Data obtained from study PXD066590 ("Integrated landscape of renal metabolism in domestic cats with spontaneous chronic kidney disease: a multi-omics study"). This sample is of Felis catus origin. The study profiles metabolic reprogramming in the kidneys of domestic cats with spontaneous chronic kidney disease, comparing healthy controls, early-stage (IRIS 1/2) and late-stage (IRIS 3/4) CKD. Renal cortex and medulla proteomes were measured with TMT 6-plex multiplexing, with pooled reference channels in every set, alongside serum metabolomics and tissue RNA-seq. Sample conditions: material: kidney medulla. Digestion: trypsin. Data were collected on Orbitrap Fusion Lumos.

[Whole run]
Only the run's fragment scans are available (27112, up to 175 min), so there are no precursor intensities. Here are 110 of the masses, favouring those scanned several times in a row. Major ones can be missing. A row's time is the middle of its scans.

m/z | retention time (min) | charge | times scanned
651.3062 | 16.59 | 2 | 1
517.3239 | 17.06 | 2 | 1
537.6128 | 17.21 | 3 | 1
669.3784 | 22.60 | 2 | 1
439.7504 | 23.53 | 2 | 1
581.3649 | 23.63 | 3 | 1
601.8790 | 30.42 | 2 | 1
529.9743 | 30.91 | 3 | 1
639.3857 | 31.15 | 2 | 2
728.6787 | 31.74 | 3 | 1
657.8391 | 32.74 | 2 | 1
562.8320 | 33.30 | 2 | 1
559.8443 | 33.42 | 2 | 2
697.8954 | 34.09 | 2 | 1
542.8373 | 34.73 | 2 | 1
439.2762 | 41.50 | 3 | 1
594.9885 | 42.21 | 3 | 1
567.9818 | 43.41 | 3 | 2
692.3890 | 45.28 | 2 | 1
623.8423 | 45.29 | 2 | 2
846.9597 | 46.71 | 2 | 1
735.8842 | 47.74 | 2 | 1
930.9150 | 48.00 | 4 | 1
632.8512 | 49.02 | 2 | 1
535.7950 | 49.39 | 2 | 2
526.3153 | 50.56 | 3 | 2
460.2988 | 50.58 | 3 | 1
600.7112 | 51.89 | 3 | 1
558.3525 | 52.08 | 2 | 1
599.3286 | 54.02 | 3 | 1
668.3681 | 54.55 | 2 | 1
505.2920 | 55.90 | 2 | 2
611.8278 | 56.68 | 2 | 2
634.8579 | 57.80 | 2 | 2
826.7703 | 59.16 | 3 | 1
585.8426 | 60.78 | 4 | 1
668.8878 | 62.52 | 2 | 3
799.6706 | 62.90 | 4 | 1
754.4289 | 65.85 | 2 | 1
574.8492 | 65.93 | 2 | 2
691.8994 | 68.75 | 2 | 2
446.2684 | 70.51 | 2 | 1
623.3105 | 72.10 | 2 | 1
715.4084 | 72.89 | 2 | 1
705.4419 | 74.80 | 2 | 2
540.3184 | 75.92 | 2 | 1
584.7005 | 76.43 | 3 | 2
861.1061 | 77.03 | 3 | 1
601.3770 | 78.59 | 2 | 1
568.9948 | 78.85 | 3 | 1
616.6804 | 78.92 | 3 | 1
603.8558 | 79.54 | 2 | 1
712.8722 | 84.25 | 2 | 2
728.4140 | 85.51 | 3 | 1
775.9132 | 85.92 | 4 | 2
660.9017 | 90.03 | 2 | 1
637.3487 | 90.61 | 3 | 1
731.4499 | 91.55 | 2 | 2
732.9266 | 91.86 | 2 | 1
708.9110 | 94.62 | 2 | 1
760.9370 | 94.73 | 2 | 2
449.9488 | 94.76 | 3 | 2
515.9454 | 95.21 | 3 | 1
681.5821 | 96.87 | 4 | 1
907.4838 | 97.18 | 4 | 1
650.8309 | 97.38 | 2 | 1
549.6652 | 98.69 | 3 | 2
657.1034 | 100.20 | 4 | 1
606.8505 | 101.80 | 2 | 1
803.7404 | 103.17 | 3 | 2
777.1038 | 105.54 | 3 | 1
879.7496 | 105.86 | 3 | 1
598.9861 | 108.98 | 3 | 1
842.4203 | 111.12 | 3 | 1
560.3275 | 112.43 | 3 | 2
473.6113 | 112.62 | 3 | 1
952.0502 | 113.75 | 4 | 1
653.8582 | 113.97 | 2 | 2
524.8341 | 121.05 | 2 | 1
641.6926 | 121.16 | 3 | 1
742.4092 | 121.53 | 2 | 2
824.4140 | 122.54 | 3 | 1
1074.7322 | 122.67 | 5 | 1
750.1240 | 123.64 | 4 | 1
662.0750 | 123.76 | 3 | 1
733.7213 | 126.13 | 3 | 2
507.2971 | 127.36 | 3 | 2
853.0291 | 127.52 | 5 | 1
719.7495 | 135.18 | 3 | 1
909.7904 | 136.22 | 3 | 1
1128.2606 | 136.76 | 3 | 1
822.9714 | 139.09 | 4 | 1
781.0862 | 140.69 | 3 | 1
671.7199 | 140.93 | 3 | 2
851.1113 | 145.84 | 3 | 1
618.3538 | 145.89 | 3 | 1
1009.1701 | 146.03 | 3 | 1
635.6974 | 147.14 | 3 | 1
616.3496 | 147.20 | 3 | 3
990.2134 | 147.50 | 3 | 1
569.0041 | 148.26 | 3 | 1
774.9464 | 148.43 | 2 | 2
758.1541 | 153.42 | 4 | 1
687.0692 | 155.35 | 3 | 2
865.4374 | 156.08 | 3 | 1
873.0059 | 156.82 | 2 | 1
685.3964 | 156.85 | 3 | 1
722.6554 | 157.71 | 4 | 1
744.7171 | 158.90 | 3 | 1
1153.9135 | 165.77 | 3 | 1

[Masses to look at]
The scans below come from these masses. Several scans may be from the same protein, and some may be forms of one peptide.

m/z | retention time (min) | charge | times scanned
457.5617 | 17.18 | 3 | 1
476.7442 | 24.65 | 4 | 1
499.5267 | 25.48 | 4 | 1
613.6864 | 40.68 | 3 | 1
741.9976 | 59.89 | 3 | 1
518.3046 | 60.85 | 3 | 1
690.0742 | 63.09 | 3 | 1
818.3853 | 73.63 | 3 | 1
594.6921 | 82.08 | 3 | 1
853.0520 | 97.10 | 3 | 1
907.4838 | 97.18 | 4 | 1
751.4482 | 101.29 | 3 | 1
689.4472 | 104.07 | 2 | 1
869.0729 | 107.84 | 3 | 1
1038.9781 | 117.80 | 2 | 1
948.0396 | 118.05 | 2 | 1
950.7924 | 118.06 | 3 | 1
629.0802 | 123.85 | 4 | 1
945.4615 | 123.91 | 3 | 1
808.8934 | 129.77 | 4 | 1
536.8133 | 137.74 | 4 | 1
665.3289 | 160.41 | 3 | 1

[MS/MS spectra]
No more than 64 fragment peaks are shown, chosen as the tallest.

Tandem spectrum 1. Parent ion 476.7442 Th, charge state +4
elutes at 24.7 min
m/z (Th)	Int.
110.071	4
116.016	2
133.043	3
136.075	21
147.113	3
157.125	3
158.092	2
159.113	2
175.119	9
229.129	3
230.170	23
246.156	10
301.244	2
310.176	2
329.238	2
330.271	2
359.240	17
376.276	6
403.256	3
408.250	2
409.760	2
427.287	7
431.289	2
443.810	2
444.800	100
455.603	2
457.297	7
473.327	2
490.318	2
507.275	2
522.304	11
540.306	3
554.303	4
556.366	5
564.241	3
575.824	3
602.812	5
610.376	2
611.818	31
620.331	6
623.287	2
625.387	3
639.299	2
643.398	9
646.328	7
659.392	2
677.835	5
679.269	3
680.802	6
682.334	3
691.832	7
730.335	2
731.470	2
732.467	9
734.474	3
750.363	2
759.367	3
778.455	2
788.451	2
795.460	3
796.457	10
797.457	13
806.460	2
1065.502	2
Possible peptides: {"K[TMT6plex]SVDRYEDC[Carbamidomethyl]YLAR": "70%", "[TMT6plex]-KSVDRYEDC[Carbamidomethyl]YLAR": "25%"}
Same sequence; the site is what is uncertain.
Identified fragments, assuming the first:
175.119: y1
246.156: y2
359.240: y3
522.304: y4
682.334: y5
623.287: y9^2
680.802: y10^2
730.335: y11^2
659.392: b4
408.250: b5^2
554.303: b7^2
611.818: b8^2
691.832: b9^2
158.092: y1-NH3
229.129: y2-NH3
427.287: b2-H2O
602.812: b8-H2O^2
330.271: a1
564.241: internal DRYE
133.043: imm(C(cam))
136.075: imm(Y)
230.170: tag ion

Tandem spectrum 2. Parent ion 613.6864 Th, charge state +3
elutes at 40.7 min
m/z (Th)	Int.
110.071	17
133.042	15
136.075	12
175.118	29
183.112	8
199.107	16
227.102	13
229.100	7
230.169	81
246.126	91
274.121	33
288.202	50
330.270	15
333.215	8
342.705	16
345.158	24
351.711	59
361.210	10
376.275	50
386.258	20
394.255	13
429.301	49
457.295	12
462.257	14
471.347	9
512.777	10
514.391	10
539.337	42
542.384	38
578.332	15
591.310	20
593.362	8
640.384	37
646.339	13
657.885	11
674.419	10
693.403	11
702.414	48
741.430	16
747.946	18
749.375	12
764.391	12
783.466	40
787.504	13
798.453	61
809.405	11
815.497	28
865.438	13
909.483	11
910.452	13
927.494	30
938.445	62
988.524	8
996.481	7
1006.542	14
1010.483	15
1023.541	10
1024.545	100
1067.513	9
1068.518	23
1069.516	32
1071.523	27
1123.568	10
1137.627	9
Possible peptides: {"C[Carbamidomethyl]LAK[TMT6plex]LPEGTTYK[TMT6plex]": "99%"}
Identified fragments:
376.275: y1
539.337: y2
640.384: y3
741.430: y4
798.453: y5
927.494: y6
1024.545: y7
512.777: y7^2
1137.627: y8
747.946: y9^2
783.466: y10^2
274.121: b2
345.158: b3
702.414: b4
351.711: b4^2
815.497: b5
909.483: y6-H2O
1006.542: y7-H2O
342.705: b4-H2O^2
133.042: a1
246.126: a2
674.419: a4
787.504: a5
199.107: internal PE-CO
227.102: internal PE
429.301: internal AK[TMT6plex]
471.347: internal K[TMT6plex]L
542.384: internal LAK[TMT6plex]
136.075: imm(Y)
230.169: tag ion

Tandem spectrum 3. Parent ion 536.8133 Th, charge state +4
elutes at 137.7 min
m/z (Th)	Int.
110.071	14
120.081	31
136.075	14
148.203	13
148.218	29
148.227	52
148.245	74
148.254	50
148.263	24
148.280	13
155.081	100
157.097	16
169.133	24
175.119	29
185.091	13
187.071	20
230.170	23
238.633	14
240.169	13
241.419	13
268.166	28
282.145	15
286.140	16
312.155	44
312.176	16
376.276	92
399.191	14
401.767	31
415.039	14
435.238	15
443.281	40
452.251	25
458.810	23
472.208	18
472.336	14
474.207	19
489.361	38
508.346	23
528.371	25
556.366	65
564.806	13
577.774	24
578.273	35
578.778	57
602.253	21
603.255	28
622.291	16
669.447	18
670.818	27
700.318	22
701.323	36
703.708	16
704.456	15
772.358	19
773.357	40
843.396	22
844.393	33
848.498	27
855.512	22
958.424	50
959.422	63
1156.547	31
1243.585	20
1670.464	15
Possible peptides: {"[TMT6plex]-VNIIGEVVDQGSTNLK[TMT6plex]": "99%"}
Identified fragments:
376.276: y1
489.361: y2
704.456: y4
848.498: y6
443.281: b2
556.366: b3
669.447: b4
855.512: b6
472.336: y2-NH3
528.371: a3
230.170: tag ion

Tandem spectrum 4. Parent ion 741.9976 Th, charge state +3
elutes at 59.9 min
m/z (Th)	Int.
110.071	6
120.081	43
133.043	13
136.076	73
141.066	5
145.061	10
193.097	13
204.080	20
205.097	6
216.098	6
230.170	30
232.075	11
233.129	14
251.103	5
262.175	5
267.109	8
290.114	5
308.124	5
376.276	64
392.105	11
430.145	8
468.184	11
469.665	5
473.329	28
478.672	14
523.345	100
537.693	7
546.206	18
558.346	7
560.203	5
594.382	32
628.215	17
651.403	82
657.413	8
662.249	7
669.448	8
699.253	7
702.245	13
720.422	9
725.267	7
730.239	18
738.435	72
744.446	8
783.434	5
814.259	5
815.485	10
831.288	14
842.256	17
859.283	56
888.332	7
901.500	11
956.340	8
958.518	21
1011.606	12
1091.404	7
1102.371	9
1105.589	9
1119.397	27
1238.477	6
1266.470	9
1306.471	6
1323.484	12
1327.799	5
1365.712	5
Possible peptides: {"C[Carbamidomethyl]AC[Carbamidomethyl]SNHEPYFGYSGAFK[TMT6plex]": "99%"}
Identified fragments:
376.276: y1
523.345: y2
262.175: y2^2
594.382: y3
651.403: y4
738.435: y5
901.500: y6
958.518: y7
1105.589: y8
1365.712: y10
232.075: b2
392.105: b3
730.239: b6
859.283: b7
430.145: b7^2
956.340: b8
478.672: b8^2
1119.397: b9
560.203: b9^2
1266.470: b10
1323.484: b11
662.249: b11^2
720.422: y5-H2O
842.256: b7-NH3
469.665: b8-H2O^2
1102.371: b9-NH3
1306.471: b11-NH3
133.043: a1
204.080: a2
702.245: a6
831.288: a7
1091.404: a9
1238.477: a10
145.061: internal SG
205.097: internal FG
216.098: internal SGA
251.103: internal YS
267.109: internal HE
290.114: internal GYS-H2O
308.124: internal GYS
468.184: internal SNHE
110.071: imm(H)
120.081: imm(F)
136.076: imm(Y)
230.170: tag ion

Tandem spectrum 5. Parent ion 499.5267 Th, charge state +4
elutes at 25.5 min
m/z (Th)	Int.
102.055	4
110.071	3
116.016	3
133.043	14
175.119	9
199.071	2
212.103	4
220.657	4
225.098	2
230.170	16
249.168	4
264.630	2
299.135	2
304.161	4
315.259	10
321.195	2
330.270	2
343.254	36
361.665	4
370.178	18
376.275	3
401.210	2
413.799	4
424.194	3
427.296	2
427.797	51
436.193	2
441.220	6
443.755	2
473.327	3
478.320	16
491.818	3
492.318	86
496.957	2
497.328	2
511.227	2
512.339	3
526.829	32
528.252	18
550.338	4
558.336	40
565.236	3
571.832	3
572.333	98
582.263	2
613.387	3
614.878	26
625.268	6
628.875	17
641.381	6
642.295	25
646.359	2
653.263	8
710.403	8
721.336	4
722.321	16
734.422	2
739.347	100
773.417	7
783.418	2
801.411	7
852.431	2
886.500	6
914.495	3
Possible peptides: {"[TMT6plex]-IPGK[TMT6plex]EC[Carbamidomethyl]IPNSHER": "99%"}
Identified fragments:
175.119: y1
304.161: y2
441.220: y3
528.252: y4
264.630: y4^2
642.295: y5
739.347: y6
370.178: y6^2
852.431: y7
343.254: b1
497.328: b3
427.797: b4^2
492.318: b5^2
572.333: b6^2
628.875: b7^2
734.422: b9^2
424.194: y3-NH3
511.227: y4-NH3
625.268: y5-NH3
721.336: y6-H2O
722.321: y6-NH3
361.665: y6-NH3^2
315.259: a1
212.103: internal PN
225.098: internal SH
299.135: internal PNS
436.193: internal PNSH
512.339: internal PGK[TMT6plex]
565.236: internal PNSHE
641.381: internal PGK[TMT6plex]E
801.411: internal PGK[TMT6plex]EC[Carbamidomethyl]
914.495: internal PGK[TMT6plex]EC[Carbamidomethyl]I
102.055: imm(E)
110.071: imm(H)
133.043: imm(C(cam))
230.170: tag ion

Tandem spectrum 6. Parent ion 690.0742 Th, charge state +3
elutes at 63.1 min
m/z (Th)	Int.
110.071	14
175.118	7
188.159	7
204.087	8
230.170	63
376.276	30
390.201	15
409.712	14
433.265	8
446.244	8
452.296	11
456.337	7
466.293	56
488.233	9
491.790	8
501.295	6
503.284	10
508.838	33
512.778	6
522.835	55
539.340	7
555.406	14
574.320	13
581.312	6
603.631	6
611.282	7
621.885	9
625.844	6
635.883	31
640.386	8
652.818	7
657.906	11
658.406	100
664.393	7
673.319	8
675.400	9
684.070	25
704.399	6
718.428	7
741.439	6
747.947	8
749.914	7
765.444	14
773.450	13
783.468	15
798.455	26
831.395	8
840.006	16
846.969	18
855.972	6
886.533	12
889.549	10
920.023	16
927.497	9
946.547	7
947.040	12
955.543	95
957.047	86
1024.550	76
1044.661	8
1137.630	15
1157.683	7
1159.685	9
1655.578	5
Compared with scan 2, this peptide measures about 229.16 Da heavier. Shared peaks include scan 2's y4, y5, y6, y7, y7^2, y8, y9^2 and y10^2. Moved by the same mass, divided by the ion's charge: that scan's b2 to 503.284, b3 to 574.320, b4^2 to 466.293, b5 to 1044.661.
Possible peptides: {"[TMT6plex]-C[Carbamidomethyl]LAK[TMT6plex]LPEGTTYK[TMT6plex]": "99%"}
Identified fragments:
376.276: y1
539.340: y2
640.386: y3
741.439: y4
798.455: y5
927.497: y6
1024.550: y7
512.778: y7^2
1137.630: y8
747.947: y9^2
783.468: y10^2
840.006: y11^2
390.201: b1
503.284: b2
574.320: b3
466.293: b4^2
1044.661: b5
522.835: b5^2
635.883: b7^2
664.393: b8^2
765.444: b10^2
846.969: b11^2
684.070: precursor-H2O^3
230.170: tag ion

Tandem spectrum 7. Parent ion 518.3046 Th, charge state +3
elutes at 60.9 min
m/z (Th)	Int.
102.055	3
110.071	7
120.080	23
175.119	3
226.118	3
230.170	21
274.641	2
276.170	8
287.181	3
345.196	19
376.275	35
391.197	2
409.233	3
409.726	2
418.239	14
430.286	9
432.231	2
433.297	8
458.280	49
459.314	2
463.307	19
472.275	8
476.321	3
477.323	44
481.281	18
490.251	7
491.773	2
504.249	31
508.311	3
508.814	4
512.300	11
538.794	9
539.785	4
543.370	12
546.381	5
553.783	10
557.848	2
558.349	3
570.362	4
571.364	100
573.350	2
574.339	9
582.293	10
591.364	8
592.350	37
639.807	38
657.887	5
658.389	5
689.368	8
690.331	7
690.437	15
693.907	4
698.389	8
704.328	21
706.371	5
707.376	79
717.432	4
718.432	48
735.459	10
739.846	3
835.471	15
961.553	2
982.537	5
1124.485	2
Possible peptides: {"DLLFK[TMT6plex]DDTK[TMT6plex]": "95%"}
Identified fragments:
376.275: y1
477.323: y2
592.350: y3
707.376: y4
961.553: b6
481.281: b6^2
538.794: b7^2
459.314: y2-H2O
574.339: y3-H2O
689.368: y4-H2O
472.275: b6-H2O^2
512.300: precursor-H2O^3
120.080: imm(F)
230.170: tag ion

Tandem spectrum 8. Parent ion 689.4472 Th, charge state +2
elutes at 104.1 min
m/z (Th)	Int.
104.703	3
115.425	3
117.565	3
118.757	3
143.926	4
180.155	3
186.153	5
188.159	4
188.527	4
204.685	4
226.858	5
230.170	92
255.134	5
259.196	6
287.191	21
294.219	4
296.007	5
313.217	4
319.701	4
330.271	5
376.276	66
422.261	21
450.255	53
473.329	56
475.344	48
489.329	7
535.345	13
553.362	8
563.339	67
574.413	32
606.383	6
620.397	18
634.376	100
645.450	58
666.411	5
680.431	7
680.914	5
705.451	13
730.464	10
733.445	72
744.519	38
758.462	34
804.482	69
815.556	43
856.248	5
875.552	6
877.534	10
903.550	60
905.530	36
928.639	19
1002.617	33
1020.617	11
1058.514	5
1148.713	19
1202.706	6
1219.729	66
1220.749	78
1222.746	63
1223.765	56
Possible peptides: {"[TMT6plex]-GYLAVAVVK[TMT6plex]": "99%"}
Identified fragments:
376.276: y1
475.344: y2
574.413: y3
645.450: y4
744.519: y5
815.556: y6
928.639: y7
287.191: b1
450.255: b2
563.339: b3
634.376: b4
733.445: b5
804.482: b6
903.550: b7
1002.617: b8
259.196: a1
422.261: a2
535.345: a3
606.383: a4
705.451: a5
875.552: a7
230.170: tag ion

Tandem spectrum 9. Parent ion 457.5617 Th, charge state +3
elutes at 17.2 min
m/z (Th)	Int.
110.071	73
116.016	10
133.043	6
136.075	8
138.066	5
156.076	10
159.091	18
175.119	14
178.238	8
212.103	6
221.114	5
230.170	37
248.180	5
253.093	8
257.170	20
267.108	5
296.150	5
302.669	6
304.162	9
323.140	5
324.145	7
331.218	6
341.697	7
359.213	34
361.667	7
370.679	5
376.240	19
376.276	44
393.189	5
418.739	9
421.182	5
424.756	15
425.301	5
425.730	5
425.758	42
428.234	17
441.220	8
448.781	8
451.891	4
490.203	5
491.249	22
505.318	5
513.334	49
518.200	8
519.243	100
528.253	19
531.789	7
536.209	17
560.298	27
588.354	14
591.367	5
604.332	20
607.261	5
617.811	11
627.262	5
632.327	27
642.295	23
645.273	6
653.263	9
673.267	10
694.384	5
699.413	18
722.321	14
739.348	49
Relative to scan 5, this peptide measures about 624.41 Da lighter. Shared peaks include that scan's y1, y2, y3, y4, y5 and y6.
Possible peptides: {"[TMT6plex]-EC[Carbamidomethyl]IPNSHER": "99%"}
Identified fragments:
175.119: y1
304.162: y2
441.220: y3
221.114: y3^2
528.253: y4
642.295: y5
739.348: y6
359.213: b1
519.243: b2
632.327: b3
722.321: y6-NH3
361.667: y6-NH3^2
331.218: a1
491.249: a2
604.332: a3
212.103: internal PN
267.108: internal HE
110.071: imm(H)
133.043: imm(C(cam))
230.170: tag ion

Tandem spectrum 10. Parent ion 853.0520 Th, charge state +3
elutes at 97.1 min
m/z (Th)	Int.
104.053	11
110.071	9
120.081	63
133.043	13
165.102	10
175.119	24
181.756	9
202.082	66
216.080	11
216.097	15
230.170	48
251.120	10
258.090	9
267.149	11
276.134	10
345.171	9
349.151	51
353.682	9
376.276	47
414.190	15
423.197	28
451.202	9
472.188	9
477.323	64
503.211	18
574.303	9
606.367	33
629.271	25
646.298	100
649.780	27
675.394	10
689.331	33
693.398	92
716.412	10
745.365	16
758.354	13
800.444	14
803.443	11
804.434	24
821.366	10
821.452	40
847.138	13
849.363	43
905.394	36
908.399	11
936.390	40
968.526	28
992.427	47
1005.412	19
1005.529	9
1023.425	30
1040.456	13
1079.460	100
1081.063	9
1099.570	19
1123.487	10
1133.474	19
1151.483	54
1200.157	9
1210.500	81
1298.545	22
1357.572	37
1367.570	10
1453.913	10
Possible peptides: {"[TMT6plex]-TENDC[Carbamidomethyl]SSQFC[Carbamidomethyl]MFQSETK[TMT6plex]": "99%"}
Identified fragments:
376.276: y1
477.323: y2
606.367: y3
693.398: y4
821.452: y5
968.526: y6
1099.570: y7
992.427: y14^2
574.303: b3
689.331: b4
849.363: b5
936.390: b6
1023.425: b7
1151.483: b8
1298.545: b9
675.394: y4-H2O
803.443: y5-H2O
804.434: y5-NH3
1005.412: b7-H2O
1133.474: b8-H2O
821.366: a5
908.399: a6
1123.487: a8
216.097: internal SQ
276.134: internal QF
104.053: imm(M)
120.081: imm(F)
133.043: imm(C(cam))
230.170: tag ion

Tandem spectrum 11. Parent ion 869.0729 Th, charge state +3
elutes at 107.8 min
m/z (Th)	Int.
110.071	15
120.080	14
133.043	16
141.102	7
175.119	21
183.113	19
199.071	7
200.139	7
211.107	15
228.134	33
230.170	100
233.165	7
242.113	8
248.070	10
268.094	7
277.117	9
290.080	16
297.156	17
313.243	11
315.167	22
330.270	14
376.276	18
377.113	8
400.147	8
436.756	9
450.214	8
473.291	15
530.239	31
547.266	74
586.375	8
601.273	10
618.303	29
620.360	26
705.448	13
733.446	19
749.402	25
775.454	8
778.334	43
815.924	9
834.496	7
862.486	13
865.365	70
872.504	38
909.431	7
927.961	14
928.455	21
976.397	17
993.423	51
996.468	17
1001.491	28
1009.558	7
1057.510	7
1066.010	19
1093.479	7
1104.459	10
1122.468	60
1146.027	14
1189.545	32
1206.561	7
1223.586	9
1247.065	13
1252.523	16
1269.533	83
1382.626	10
Possible peptides: {"INSC[Carbamidomethyl]EFDK[TMT6plex]IFEQSC[Carbamidomethyl]APGSMR": "99%"}
Identified fragments:
175.119: y1
450.214: y4
547.266: y5
618.303: y6
778.334: y7
865.365: y8
993.423: y9
1122.468: y10
1269.533: y11
1382.626: y12
927.961: y14^2
1001.491: y15^2
1066.010: y16^2
1146.027: y17^2
1189.545: y18^2
228.134: b2
315.167: b3
1223.586: b8
530.239: y5-NH3
601.273: y6-NH3
976.397: y9-NH3
1104.459: y10-H2O
211.107: b2-NH3
297.156: b3-H2O
1206.561: b8-NH3
200.139: a2
242.113: internal PGS
248.070: internal SC[Carbamidomethyl]
277.117: internal EF
290.080: internal C[Carbamidomethyl]E
377.113: internal SC[Carbamidomethyl]E
473.291: internal DK[TMT6plex]
586.375: internal DK[TMT6plex]I
620.360: internal FDK[TMT6plex]
733.446: internal FDK[TMT6plex]I
749.402: internal EFDK[TMT6plex]
120.080: imm(F)
133.043: imm(C(cam))
230.170: tag ion
928.455: y14^2 13C

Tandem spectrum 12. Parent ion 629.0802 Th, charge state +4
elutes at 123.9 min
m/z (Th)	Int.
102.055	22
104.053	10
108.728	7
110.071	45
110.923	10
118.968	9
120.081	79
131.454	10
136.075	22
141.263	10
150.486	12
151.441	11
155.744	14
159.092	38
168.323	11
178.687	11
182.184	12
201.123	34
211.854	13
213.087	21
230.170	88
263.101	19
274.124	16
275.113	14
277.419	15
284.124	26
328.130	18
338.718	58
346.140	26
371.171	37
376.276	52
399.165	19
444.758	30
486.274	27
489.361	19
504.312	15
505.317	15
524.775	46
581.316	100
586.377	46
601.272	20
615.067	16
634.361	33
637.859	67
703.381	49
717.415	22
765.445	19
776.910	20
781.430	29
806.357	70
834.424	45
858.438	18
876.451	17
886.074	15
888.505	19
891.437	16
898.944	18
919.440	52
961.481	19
Possible peptides: {"DLK[TMT6plex]MEDFMLLC[Carbamidomethyl]PDGSRK[TMT6plex]": "99%"}
Identified fragments:
376.276: y1
338.718: y4^2
888.505: y6
444.758: y6^2
524.775: y7^2
581.316: y8^2
637.859: y9^2
703.381: y10^2
776.910: y11^2
834.424: y12^2
898.944: y13^2
586.377: b3
717.415: b4
961.481: b6
919.440: b13^2
201.123: a2
213.087: internal PD
263.101: internal DF
274.124: internal LC[Carbamidomethyl]
102.055: imm(E)
104.053: imm(M)
120.081: imm(F)
230.170: tag ion

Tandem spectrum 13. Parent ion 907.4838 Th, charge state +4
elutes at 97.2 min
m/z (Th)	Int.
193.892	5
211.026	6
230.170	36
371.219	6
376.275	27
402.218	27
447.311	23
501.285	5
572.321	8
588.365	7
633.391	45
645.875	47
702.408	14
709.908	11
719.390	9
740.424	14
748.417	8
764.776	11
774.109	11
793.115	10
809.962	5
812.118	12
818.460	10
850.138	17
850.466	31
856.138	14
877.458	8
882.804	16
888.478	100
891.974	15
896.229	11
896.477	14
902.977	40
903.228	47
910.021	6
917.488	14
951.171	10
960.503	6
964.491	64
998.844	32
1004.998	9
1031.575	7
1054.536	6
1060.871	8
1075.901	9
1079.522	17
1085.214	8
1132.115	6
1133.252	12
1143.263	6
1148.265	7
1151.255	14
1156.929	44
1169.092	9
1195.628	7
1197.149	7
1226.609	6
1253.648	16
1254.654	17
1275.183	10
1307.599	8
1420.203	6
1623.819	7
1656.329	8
Possible peptides: {"[TMT6plex]-GDVAFVK[TMT6plex]DQTVK[TMT6plex]ENTGGNN[Deamidated]SEDWAK[TMT6plex]": "85%", "[TMT6plex]-GDVAFVK[TMT6plex]DQTVK[TMT6plex]ENTGGN[Deamidated]NSEDWAK[TMT6plex]": "10%"}
Same sequence; the site is what is uncertain.
Identified fragments, assuming the first:
376.275: y1
447.311: y2
633.391: y3
748.417: y4
877.458: y5
964.491: y6
1079.522: y7
1307.599: y10
1004.998: y14^2
1054.536: y15^2
1169.092: y17^2
1226.609: y18^2
1075.901: y23^3
402.218: b2
501.285: b3
572.321: b4
719.390: b5
818.460: b6
588.365: b7^2
645.875: b8^2
709.908: b9^2
809.962: b11^2
702.408: b13^3
740.424: b14^3
774.109: b15^3
793.115: b16^3
812.118: b17^3
850.138: b18^3
888.478: b19^3
917.488: b20^3
960.503: b21^3
998.844: b22^3
1060.871: b23^3
902.977: precursor-H2O^4
903.228: precursor-NH3^4
230.170: tag ion
850.466: b18^3 13C

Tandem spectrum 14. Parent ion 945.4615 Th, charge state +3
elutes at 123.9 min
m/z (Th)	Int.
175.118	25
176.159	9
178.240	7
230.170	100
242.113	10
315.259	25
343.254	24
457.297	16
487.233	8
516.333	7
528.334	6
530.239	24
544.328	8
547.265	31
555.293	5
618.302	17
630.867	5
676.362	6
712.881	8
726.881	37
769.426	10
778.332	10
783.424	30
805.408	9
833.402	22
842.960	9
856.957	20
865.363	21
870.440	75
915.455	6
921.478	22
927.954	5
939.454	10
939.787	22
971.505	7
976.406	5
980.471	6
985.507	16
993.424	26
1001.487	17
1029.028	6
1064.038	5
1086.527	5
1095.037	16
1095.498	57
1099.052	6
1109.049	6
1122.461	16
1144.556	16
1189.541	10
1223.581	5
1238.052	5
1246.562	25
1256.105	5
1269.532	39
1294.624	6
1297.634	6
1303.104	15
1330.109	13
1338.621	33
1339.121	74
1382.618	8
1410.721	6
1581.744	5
Relative to scan 11, the neutral mass is about 229.17 Da heavier. The peaks in common include scan 11's y8, y9, y10, y11, y12, y14^2, y15^2 and y18^2. Moved by the same mass: scan 11's b2 to 457.297, b3 to 544.328.
Possible peptides: {"[TMT6plex]-INSC[Carbamidomethyl]EFDK[TMT6plex]IFEQSC[Carbamidomethyl]APGSMR": "99%"}
Identified fragments:
175.118: y1
547.265: y5
618.302: y6
778.332: y7
865.363: y8
993.424: y9
1122.461: y10
1269.532: y11
1382.618: y12
870.440: y13^2
927.954: y14^2
1001.487: y15^2
1189.541: y18^2
1246.562: y19^2
343.254: b1
457.297: b2
544.328: b3
833.402: b5
980.471: b6
1095.498: b7
726.881: b8^2
783.424: b9^2
856.957: b10^2
921.478: b11^2
985.507: b12^2
1029.028: b13^2
1144.556: b15^2
530.239: y5-NH3
976.406: y9-NH3
1238.052: y19-NH3^2
1256.105: b18-H2O^2
315.259: a1
516.333: a3
805.408: a5
939.454: precursor-H2O^3
939.787: precursor-NH3^3
242.113: internal PGS
230.170: tag ion

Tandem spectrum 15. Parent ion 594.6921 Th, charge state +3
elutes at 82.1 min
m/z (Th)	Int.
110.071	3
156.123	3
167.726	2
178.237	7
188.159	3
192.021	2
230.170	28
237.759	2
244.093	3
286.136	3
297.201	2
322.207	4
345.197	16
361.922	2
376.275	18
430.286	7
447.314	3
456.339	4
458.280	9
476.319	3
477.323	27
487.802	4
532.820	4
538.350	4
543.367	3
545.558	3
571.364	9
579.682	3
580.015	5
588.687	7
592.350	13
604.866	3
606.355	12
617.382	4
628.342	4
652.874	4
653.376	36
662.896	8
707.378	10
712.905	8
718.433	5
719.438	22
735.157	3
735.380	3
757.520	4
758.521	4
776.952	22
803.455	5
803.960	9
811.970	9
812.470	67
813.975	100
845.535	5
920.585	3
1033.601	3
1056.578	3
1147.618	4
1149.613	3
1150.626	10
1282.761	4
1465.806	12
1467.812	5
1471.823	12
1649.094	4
Against scan 7, the neutral mass is about 229.16 Da heavier. Recurring here: scan 7's y1, y2, y3 and y4. Shifted by that mass, divided by the ion's charge: that scan's b7^2 to 653.376.
Possible peptides: {"[TMT6plex]-DLLFK[TMT6plex]DDTK[TMT6plex]": "99%"}
Identified fragments:
376.275: y1
477.323: y2
592.350: y3
707.378: y4
532.820: y5^2
606.355: y6^2
662.896: y7^2
719.438: y8^2
345.197: b1
458.280: b2
571.364: b3
718.433: b4
538.350: b5^2
653.376: b7^2
430.286: a2
543.367: a3
588.687: precursor-H2O^3
230.170: tag ion

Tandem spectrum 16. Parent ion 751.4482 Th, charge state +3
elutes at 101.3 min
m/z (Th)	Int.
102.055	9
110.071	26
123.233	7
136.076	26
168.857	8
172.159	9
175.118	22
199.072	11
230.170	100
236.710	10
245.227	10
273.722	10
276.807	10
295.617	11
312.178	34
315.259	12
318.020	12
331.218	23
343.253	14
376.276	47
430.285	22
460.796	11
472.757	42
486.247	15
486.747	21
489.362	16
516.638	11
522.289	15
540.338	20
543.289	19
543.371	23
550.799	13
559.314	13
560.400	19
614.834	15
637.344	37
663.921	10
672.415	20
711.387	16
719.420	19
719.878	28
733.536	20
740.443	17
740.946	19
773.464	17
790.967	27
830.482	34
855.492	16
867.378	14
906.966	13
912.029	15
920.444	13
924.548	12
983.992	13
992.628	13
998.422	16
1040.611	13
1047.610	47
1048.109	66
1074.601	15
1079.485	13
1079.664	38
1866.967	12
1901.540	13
Possible peptides: {"[TMT6plex]-TVLETGPFVSC[Carbamidomethyl]VK[TMT6plex]K[TMT6plex]": "99%"}
Identified fragments:
376.276: y1
733.536: y2
992.628: y4
1079.664: y5
540.338: y5^2
740.443: y9^2
790.967: y10^2
855.492: y11^2
912.029: y12^2
331.218: b1
430.285: b2
543.371: b3
672.415: b4
773.464: b5
830.482: b6
1074.601: b8
102.055: imm(E)
230.170: tag ion
740.946: y9^2 13C

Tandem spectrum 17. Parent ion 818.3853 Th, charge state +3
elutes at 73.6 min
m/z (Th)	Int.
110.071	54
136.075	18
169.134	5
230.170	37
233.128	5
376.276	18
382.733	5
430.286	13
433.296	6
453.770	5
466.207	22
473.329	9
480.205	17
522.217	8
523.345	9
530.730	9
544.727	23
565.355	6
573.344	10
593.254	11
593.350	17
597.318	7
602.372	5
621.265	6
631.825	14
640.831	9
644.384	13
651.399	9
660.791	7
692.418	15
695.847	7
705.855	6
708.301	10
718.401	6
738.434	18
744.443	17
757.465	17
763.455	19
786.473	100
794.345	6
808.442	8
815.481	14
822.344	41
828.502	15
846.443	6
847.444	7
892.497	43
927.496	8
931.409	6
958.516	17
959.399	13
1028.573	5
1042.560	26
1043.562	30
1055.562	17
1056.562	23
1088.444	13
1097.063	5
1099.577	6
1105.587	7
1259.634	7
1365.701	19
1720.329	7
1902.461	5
Relative to scan 4, this peptide measures about 229.16 Da heavier. The peaks in common include scan 4's y1, y2, y4, y5, y7, y8 and y10. Moved by the same mass, divided by the ion's charge: that scan's b3 to 621.265, b6 to 959.399, b7 to 1088.444, b7^2 to 544.727, b8^2 to 593.254.
Possible peptides: {"[TMT6plex]-C[Carbamidomethyl]AC[Carbamidomethyl]SNHEPYFGYSGAFK[TMT6plex]": "99%"}
Identified fragments:
376.276: y1
523.345: y2
651.399: y4
738.434: y5
958.516: y7
1105.587: y8
1365.701: y10
621.265: b3
708.301: b4
822.344: b5
959.399: b6
480.205: b6^2
1088.444: b7
544.727: b7^2
593.254: b8^2
794.345: a5
931.409: a6
110.071: imm(H)
136.075: imm(Y)
230.170: tag ion
Probably mixed in: [TMT6plex]-SLYVAEYHSEPVEDEK[TMT6plex]P (3+, m/z 817.42): b2 430.286, y2 473.329, b3 593.350, y3 602.372, b4 692.418, b5 763.455, y5 846.443, b6 892.497, y7 1042.560, b7 1055.562

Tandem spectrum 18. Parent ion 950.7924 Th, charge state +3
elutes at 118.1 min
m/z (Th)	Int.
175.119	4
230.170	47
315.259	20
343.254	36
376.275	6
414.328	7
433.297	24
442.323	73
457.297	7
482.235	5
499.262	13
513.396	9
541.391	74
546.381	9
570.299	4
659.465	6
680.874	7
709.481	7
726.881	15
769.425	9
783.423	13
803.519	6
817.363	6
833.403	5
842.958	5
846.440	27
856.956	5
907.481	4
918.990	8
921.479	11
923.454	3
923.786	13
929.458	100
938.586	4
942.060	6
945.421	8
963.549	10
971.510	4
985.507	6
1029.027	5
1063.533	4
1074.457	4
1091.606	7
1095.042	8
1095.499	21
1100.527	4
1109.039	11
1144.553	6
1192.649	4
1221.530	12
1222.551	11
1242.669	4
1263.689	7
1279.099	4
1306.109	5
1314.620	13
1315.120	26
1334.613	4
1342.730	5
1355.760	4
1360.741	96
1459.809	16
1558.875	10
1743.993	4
Compared with scan 14, this peptide measures about 15.99 Da heavier. The peaks in common include scan 14's b8^2, b9^2, b10^2, b11^2, b12^2, b13^2, b15^2 and y1.
Possible peptides: {"[TMT6plex]-INSC[Carbamidomethyl]EFDK[TMT6plex]IFEQSC[Carbamidomethyl]APGSM[Oxidation]R": "99%"}
Identified fragments:
175.119: y1
343.254: b1
457.297: b2
833.403: b5
1095.499: b7
726.881: b8^2
783.423: b9^2
856.956: b10^2
921.479: b11^2
985.507: b12^2
1029.027: b13^2
1109.039: b14^2
1144.553: b15^2
499.262: y5-CH4SO
570.299: y6-CH4SO
817.363: y8-CH4SO
945.421: y9-CH4SO
1074.457: y10-CH4SO
1221.530: y11-CH4SO
1334.613: y12-CH4SO
1100.527: b14-NH3^2
315.259: a1
929.458: precursor-CH4SO^3
230.170: tag ion

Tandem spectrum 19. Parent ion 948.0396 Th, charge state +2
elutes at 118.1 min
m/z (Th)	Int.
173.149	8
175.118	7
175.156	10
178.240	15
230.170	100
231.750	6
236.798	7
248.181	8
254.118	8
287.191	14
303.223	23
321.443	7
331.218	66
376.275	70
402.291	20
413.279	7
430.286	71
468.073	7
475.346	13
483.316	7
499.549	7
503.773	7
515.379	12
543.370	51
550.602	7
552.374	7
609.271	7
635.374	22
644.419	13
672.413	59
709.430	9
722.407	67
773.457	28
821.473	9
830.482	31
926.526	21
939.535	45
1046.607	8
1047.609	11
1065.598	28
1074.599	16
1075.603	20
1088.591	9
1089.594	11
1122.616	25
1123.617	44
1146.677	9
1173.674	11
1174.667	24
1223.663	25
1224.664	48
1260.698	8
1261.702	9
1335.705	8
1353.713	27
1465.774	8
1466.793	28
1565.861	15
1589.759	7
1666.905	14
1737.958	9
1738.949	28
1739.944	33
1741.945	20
Compared with scan 16, this peptide measures about 357.26 Da lighter. Shared peaks include scan 16's b1, b2, b3, b4, b5, b6, b8 and y1. Shifted by that mass: scan 16's y4 to 635.374 (y3 here), y5 to 722.407 (y4 here).
Possible peptides: {"[TMT6plex]-TVLETGPFVSC[Carbamidomethyl]VK[TMT6plex]": "99%"}
Identified fragments:
376.275: y1
475.346: y2
635.374: y3
722.407: y4
821.473: y5
1065.598: y7
1122.616: y8
1223.663: y9
331.218: b1
430.286: b2
543.370: b3
672.413: b4
773.457: b5
830.482: b6
1074.599: b8
1173.674: b9
1260.698: b10
303.223: a1
402.291: a2
515.379: a3
644.419: a4
1046.607: a8
230.170: tag ion
1075.603: b8 13C
1261.702: b10 13C

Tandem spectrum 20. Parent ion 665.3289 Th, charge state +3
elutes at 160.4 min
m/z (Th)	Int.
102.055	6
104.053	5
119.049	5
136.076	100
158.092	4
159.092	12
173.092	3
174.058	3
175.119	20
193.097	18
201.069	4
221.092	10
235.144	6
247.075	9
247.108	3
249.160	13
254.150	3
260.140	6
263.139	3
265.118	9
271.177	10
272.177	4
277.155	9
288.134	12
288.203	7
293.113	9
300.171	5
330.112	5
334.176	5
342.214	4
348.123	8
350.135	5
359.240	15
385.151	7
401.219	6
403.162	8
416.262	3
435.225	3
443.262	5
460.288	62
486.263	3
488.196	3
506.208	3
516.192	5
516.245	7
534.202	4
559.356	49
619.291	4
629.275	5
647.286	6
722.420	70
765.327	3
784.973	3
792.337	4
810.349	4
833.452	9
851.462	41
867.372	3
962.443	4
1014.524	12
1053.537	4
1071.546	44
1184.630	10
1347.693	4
Possible peptides: {"MDTWLYLGYEYVTALR": "99%"}
Identified fragments:
175.119: y1
288.203: y2
359.240: y3
460.288: y4
559.356: y5
722.420: y6
851.462: y7
1014.524: y8
1071.546: y9
1184.630: y10
1347.693: y11
247.075: b2
348.123: b3
534.202: b4
647.286: b5
810.349: b6
158.092: y1-NH3
271.177: y2-NH3
342.214: y3-NH3
443.262: y4-NH3
833.452: y7-H2O
1053.537: y9-H2O
330.112: b3-H2O
516.192: b4-H2O
629.275: b5-H2O
792.337: b6-H2O
962.443: b8-H2O
506.208: a4
619.291: a5
173.092: internal TA
193.097: internal GY-CO
221.092: internal GY
235.144: internal YV-CO
249.160: internal LY-CO
260.140: internal TW-CO
263.139: internal YV
265.118: internal YE-CO
272.177: internal WL-CO
277.155: internal LY
288.134: internal TW
293.113: internal YE
300.171: internal WL
334.176: internal YLG
350.135: internal GYE
385.151: internal DTW-H2O
401.219: internal TWL
403.162: internal DTW
435.225: internal YVTA
516.245: internal DTWL
102.055: imm(E)
104.053: imm(M)
136.076: imm(Y)
159.092: imm(W)

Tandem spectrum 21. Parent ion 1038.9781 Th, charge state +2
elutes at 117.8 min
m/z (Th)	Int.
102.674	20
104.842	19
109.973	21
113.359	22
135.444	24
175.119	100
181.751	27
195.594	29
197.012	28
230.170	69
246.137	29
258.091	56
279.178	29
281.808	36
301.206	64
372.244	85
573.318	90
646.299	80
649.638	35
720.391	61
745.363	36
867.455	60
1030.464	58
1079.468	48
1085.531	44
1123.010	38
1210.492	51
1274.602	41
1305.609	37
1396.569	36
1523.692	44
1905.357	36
Possible peptides: {"[TMT6plex]-AASNFFMSSC[Carbamidomethyl]VPC[Carbamidomethyl]VDR": "99%"}
Identified fragments:
175.119: y1
646.299: y5
745.363: y6
1079.468: y9
1210.492: y10
301.206: b1
372.244: b2
573.318: b4
720.391: b5
867.455: b6
1085.531: b8
1030.464: precursor-NH3^2
258.091: internal PC[Carbamidomethyl]
230.170: tag ion

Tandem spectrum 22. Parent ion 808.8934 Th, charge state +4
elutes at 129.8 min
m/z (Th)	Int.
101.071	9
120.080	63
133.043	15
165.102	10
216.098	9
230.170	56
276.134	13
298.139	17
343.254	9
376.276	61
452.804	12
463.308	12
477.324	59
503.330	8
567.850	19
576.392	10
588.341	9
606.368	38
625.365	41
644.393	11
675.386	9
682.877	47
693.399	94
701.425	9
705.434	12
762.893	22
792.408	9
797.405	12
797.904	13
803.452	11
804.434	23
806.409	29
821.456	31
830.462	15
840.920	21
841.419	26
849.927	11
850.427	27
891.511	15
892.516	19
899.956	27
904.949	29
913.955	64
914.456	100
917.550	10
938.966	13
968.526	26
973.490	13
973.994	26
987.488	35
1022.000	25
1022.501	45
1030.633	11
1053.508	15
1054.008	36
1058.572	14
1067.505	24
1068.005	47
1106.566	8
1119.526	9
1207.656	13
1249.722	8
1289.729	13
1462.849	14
Compared with scan 10, the neutral mass is about 675.41 Da heavier. Shared peaks include scan 10's y1, y2, y3, y4, y5 and y6. Moved by the same mass: scan 10's b3 to 1249.722 (b7 here).
Possible peptides: {"[TMT6plex]-LFGK[TMT6plex]TEN[Deamidated]DC[Carbamidomethyl]SSQFC[Carbamidomethyl]MFQSETK[TMT6plex]": "99%"}
Identified fragments:
376.276: y1
477.324: y2
606.368: y3
693.399: y4
821.456: y5
968.526: y6
343.254: b1
452.804: b4^2
503.330: b5^2
567.850: b6^2
1249.722: b7
625.365: b7^2
682.877: b8^2
762.893: b9^2
806.409: b10^2
849.927: b11^2
913.955: b12^2
987.488: b13^2
1067.505: b14^2
675.386: y4-H2O
803.452: y5-H2O
804.434: y5-NH3
797.405: b10-H2O^2
840.920: b11-H2O^2
841.419: b11-NH3^2
904.949: b12-H2O^2
216.098: internal SQ
276.134: internal QF
101.071: imm(Q)
120.080: imm(F)
133.043: imm(C(cam))
230.170: tag ion
797.904: b10-H2O^2 13C
914.456: b12^2 13C
1068.005: b14^2 13C

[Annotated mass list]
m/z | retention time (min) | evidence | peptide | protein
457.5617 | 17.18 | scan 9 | [TMT6plex]-EC[Carbamidomethyl]IPNSHER | Serotransferrin (A0ABI7XZV6)
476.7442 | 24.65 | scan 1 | K[TMT6plex]SVDRYEDC[Carbamidomethyl]YLAR (site uncertain) | Serotransferrin (A0ABI7XZV6)
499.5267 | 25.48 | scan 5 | [TMT6plex]-IPGK[TMT6plex]EC[Carbamidomethyl]IPNSHER | Serotransferrin (A0ABI7XZV6)
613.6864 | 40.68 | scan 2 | C[Carbamidomethyl]LAK[TMT6plex]LPEGTTYK[TMT6plex] | Serotransferrin (A0ABI7XZV6)
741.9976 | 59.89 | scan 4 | C[Carbamidomethyl]AC[Carbamidomethyl]SNHEPYFGYSGAFK[TMT6plex] | Serotransferrin (A0ABI7XZV6)
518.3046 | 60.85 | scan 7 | DLLFK[TMT6plex]DDTK[TMT6plex] | Serotransferrin (A0ABI7XZV6)
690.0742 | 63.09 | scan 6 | [TMT6plex]-C[Carbamidomethyl]LAK[TMT6plex]LPEGTTYK[TMT6plex] | Serotransferrin (A0ABI7XZV6)
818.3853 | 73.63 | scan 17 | [TMT6plex]-C[Carbamidomethyl]AC[Carbamidomethyl]SNHEPYFGYSGAFK[TMT6plex] | Serotransferrin (A0ABI7XZV6)
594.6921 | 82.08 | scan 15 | [TMT6plex]-DLLFK[TMT6plex]DDTK[TMT6plex] | Serotransferrin (A0ABI7XZV6)
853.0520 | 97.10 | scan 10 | [TMT6plex]-TENDC[Carbamidomethyl]SSQFC[Carbamidomethyl]MFQSETK[TMT6plex] | Serotransferrin (A0ABI7XZV6)
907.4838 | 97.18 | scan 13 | [TMT6plex]-GDVAFVK[TMT6plex]DQTVK[TMT6plex]ENTGGNN[Deamidated]SEDWAK[TMT6plex] (site uncertain) | Serotransferrin (A0ABI7XZV6)
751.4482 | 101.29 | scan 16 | [TMT6plex]-TVLETGPFVSC[Carbamidomethyl]VK[TMT6plex]K[TMT6plex] | Serotransferrin (A0ABI7XZV6)
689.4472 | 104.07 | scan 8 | [TMT6plex]-GYLAVAVVK[TMT6plex] | Serotransferrin (A0ABI7XZV6)
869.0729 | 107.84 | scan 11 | INSC[Carbamidomethyl]EFDK[TMT6plex]IFEQSC[Carbamidomethyl]APGSMR | Serotransferrin (A0ABI7XZV6)
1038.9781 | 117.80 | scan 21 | [TMT6plex]-AASNFFMSSC[Carbamidomethyl]VPC[Carbamidomethyl]VDR | Serotransferrin (A0ABI7XZV6)
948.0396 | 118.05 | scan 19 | [TMT6plex]-TVLETGPFVSC[Carbamidomethyl]VK[TMT6plex] | Serotransferrin (A0ABI7XZV6)
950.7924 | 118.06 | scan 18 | [TMT6plex]-INSC[Carbamidomethyl]EFDK[TMT6plex]IFEQSC[Carbamidomethyl]APGSM[Oxidation]R | Serotransferrin (A0ABI7XZV6)
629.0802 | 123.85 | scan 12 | DLK[TMT6plex]MEDFMLLC[Carbamidomethyl]PDGSRK[TMT6plex] | Serotransferrin (A0ABI7XZV6)
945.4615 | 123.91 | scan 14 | [TMT6plex]-INSC[Carbamidomethyl]EFDK[TMT6plex]IFEQSC[Carbamidomethyl]APGSMR | Serotransferrin (A0ABI7XZV6)
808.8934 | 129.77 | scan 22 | [TMT6plex]-LFGK[TMT6plex]TEN[Deamidated]DC[Carbamidomethyl]SSQFC[Carbamidomethyl]MFQSETK[TMT6plex] | Serotransferrin (A0ABI7XZV6)
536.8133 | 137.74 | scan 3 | [TMT6plex]-VNIIGEVVDQGSTNLK[TMT6plex] | ADD3
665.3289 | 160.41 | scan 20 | MDTWLYLGYEYVTALR | Serotransferrin (A0ABI7XZV6)

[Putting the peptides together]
- Scans 1, 2, 4, 5, 6, 7, 8, 9, 10, 11, 12, 13, 14, 15, 16, 17, 18, 19, 20, 21 and 22: 16 peptides of Serotransferrin (TF, A0ABI7XZV6). These scans cover residues 48-61, 168-183, 201-217, 257-269, 333-348, 450-458, 497-516, 530-542, 557-598 and 636-677 of its 708 residues.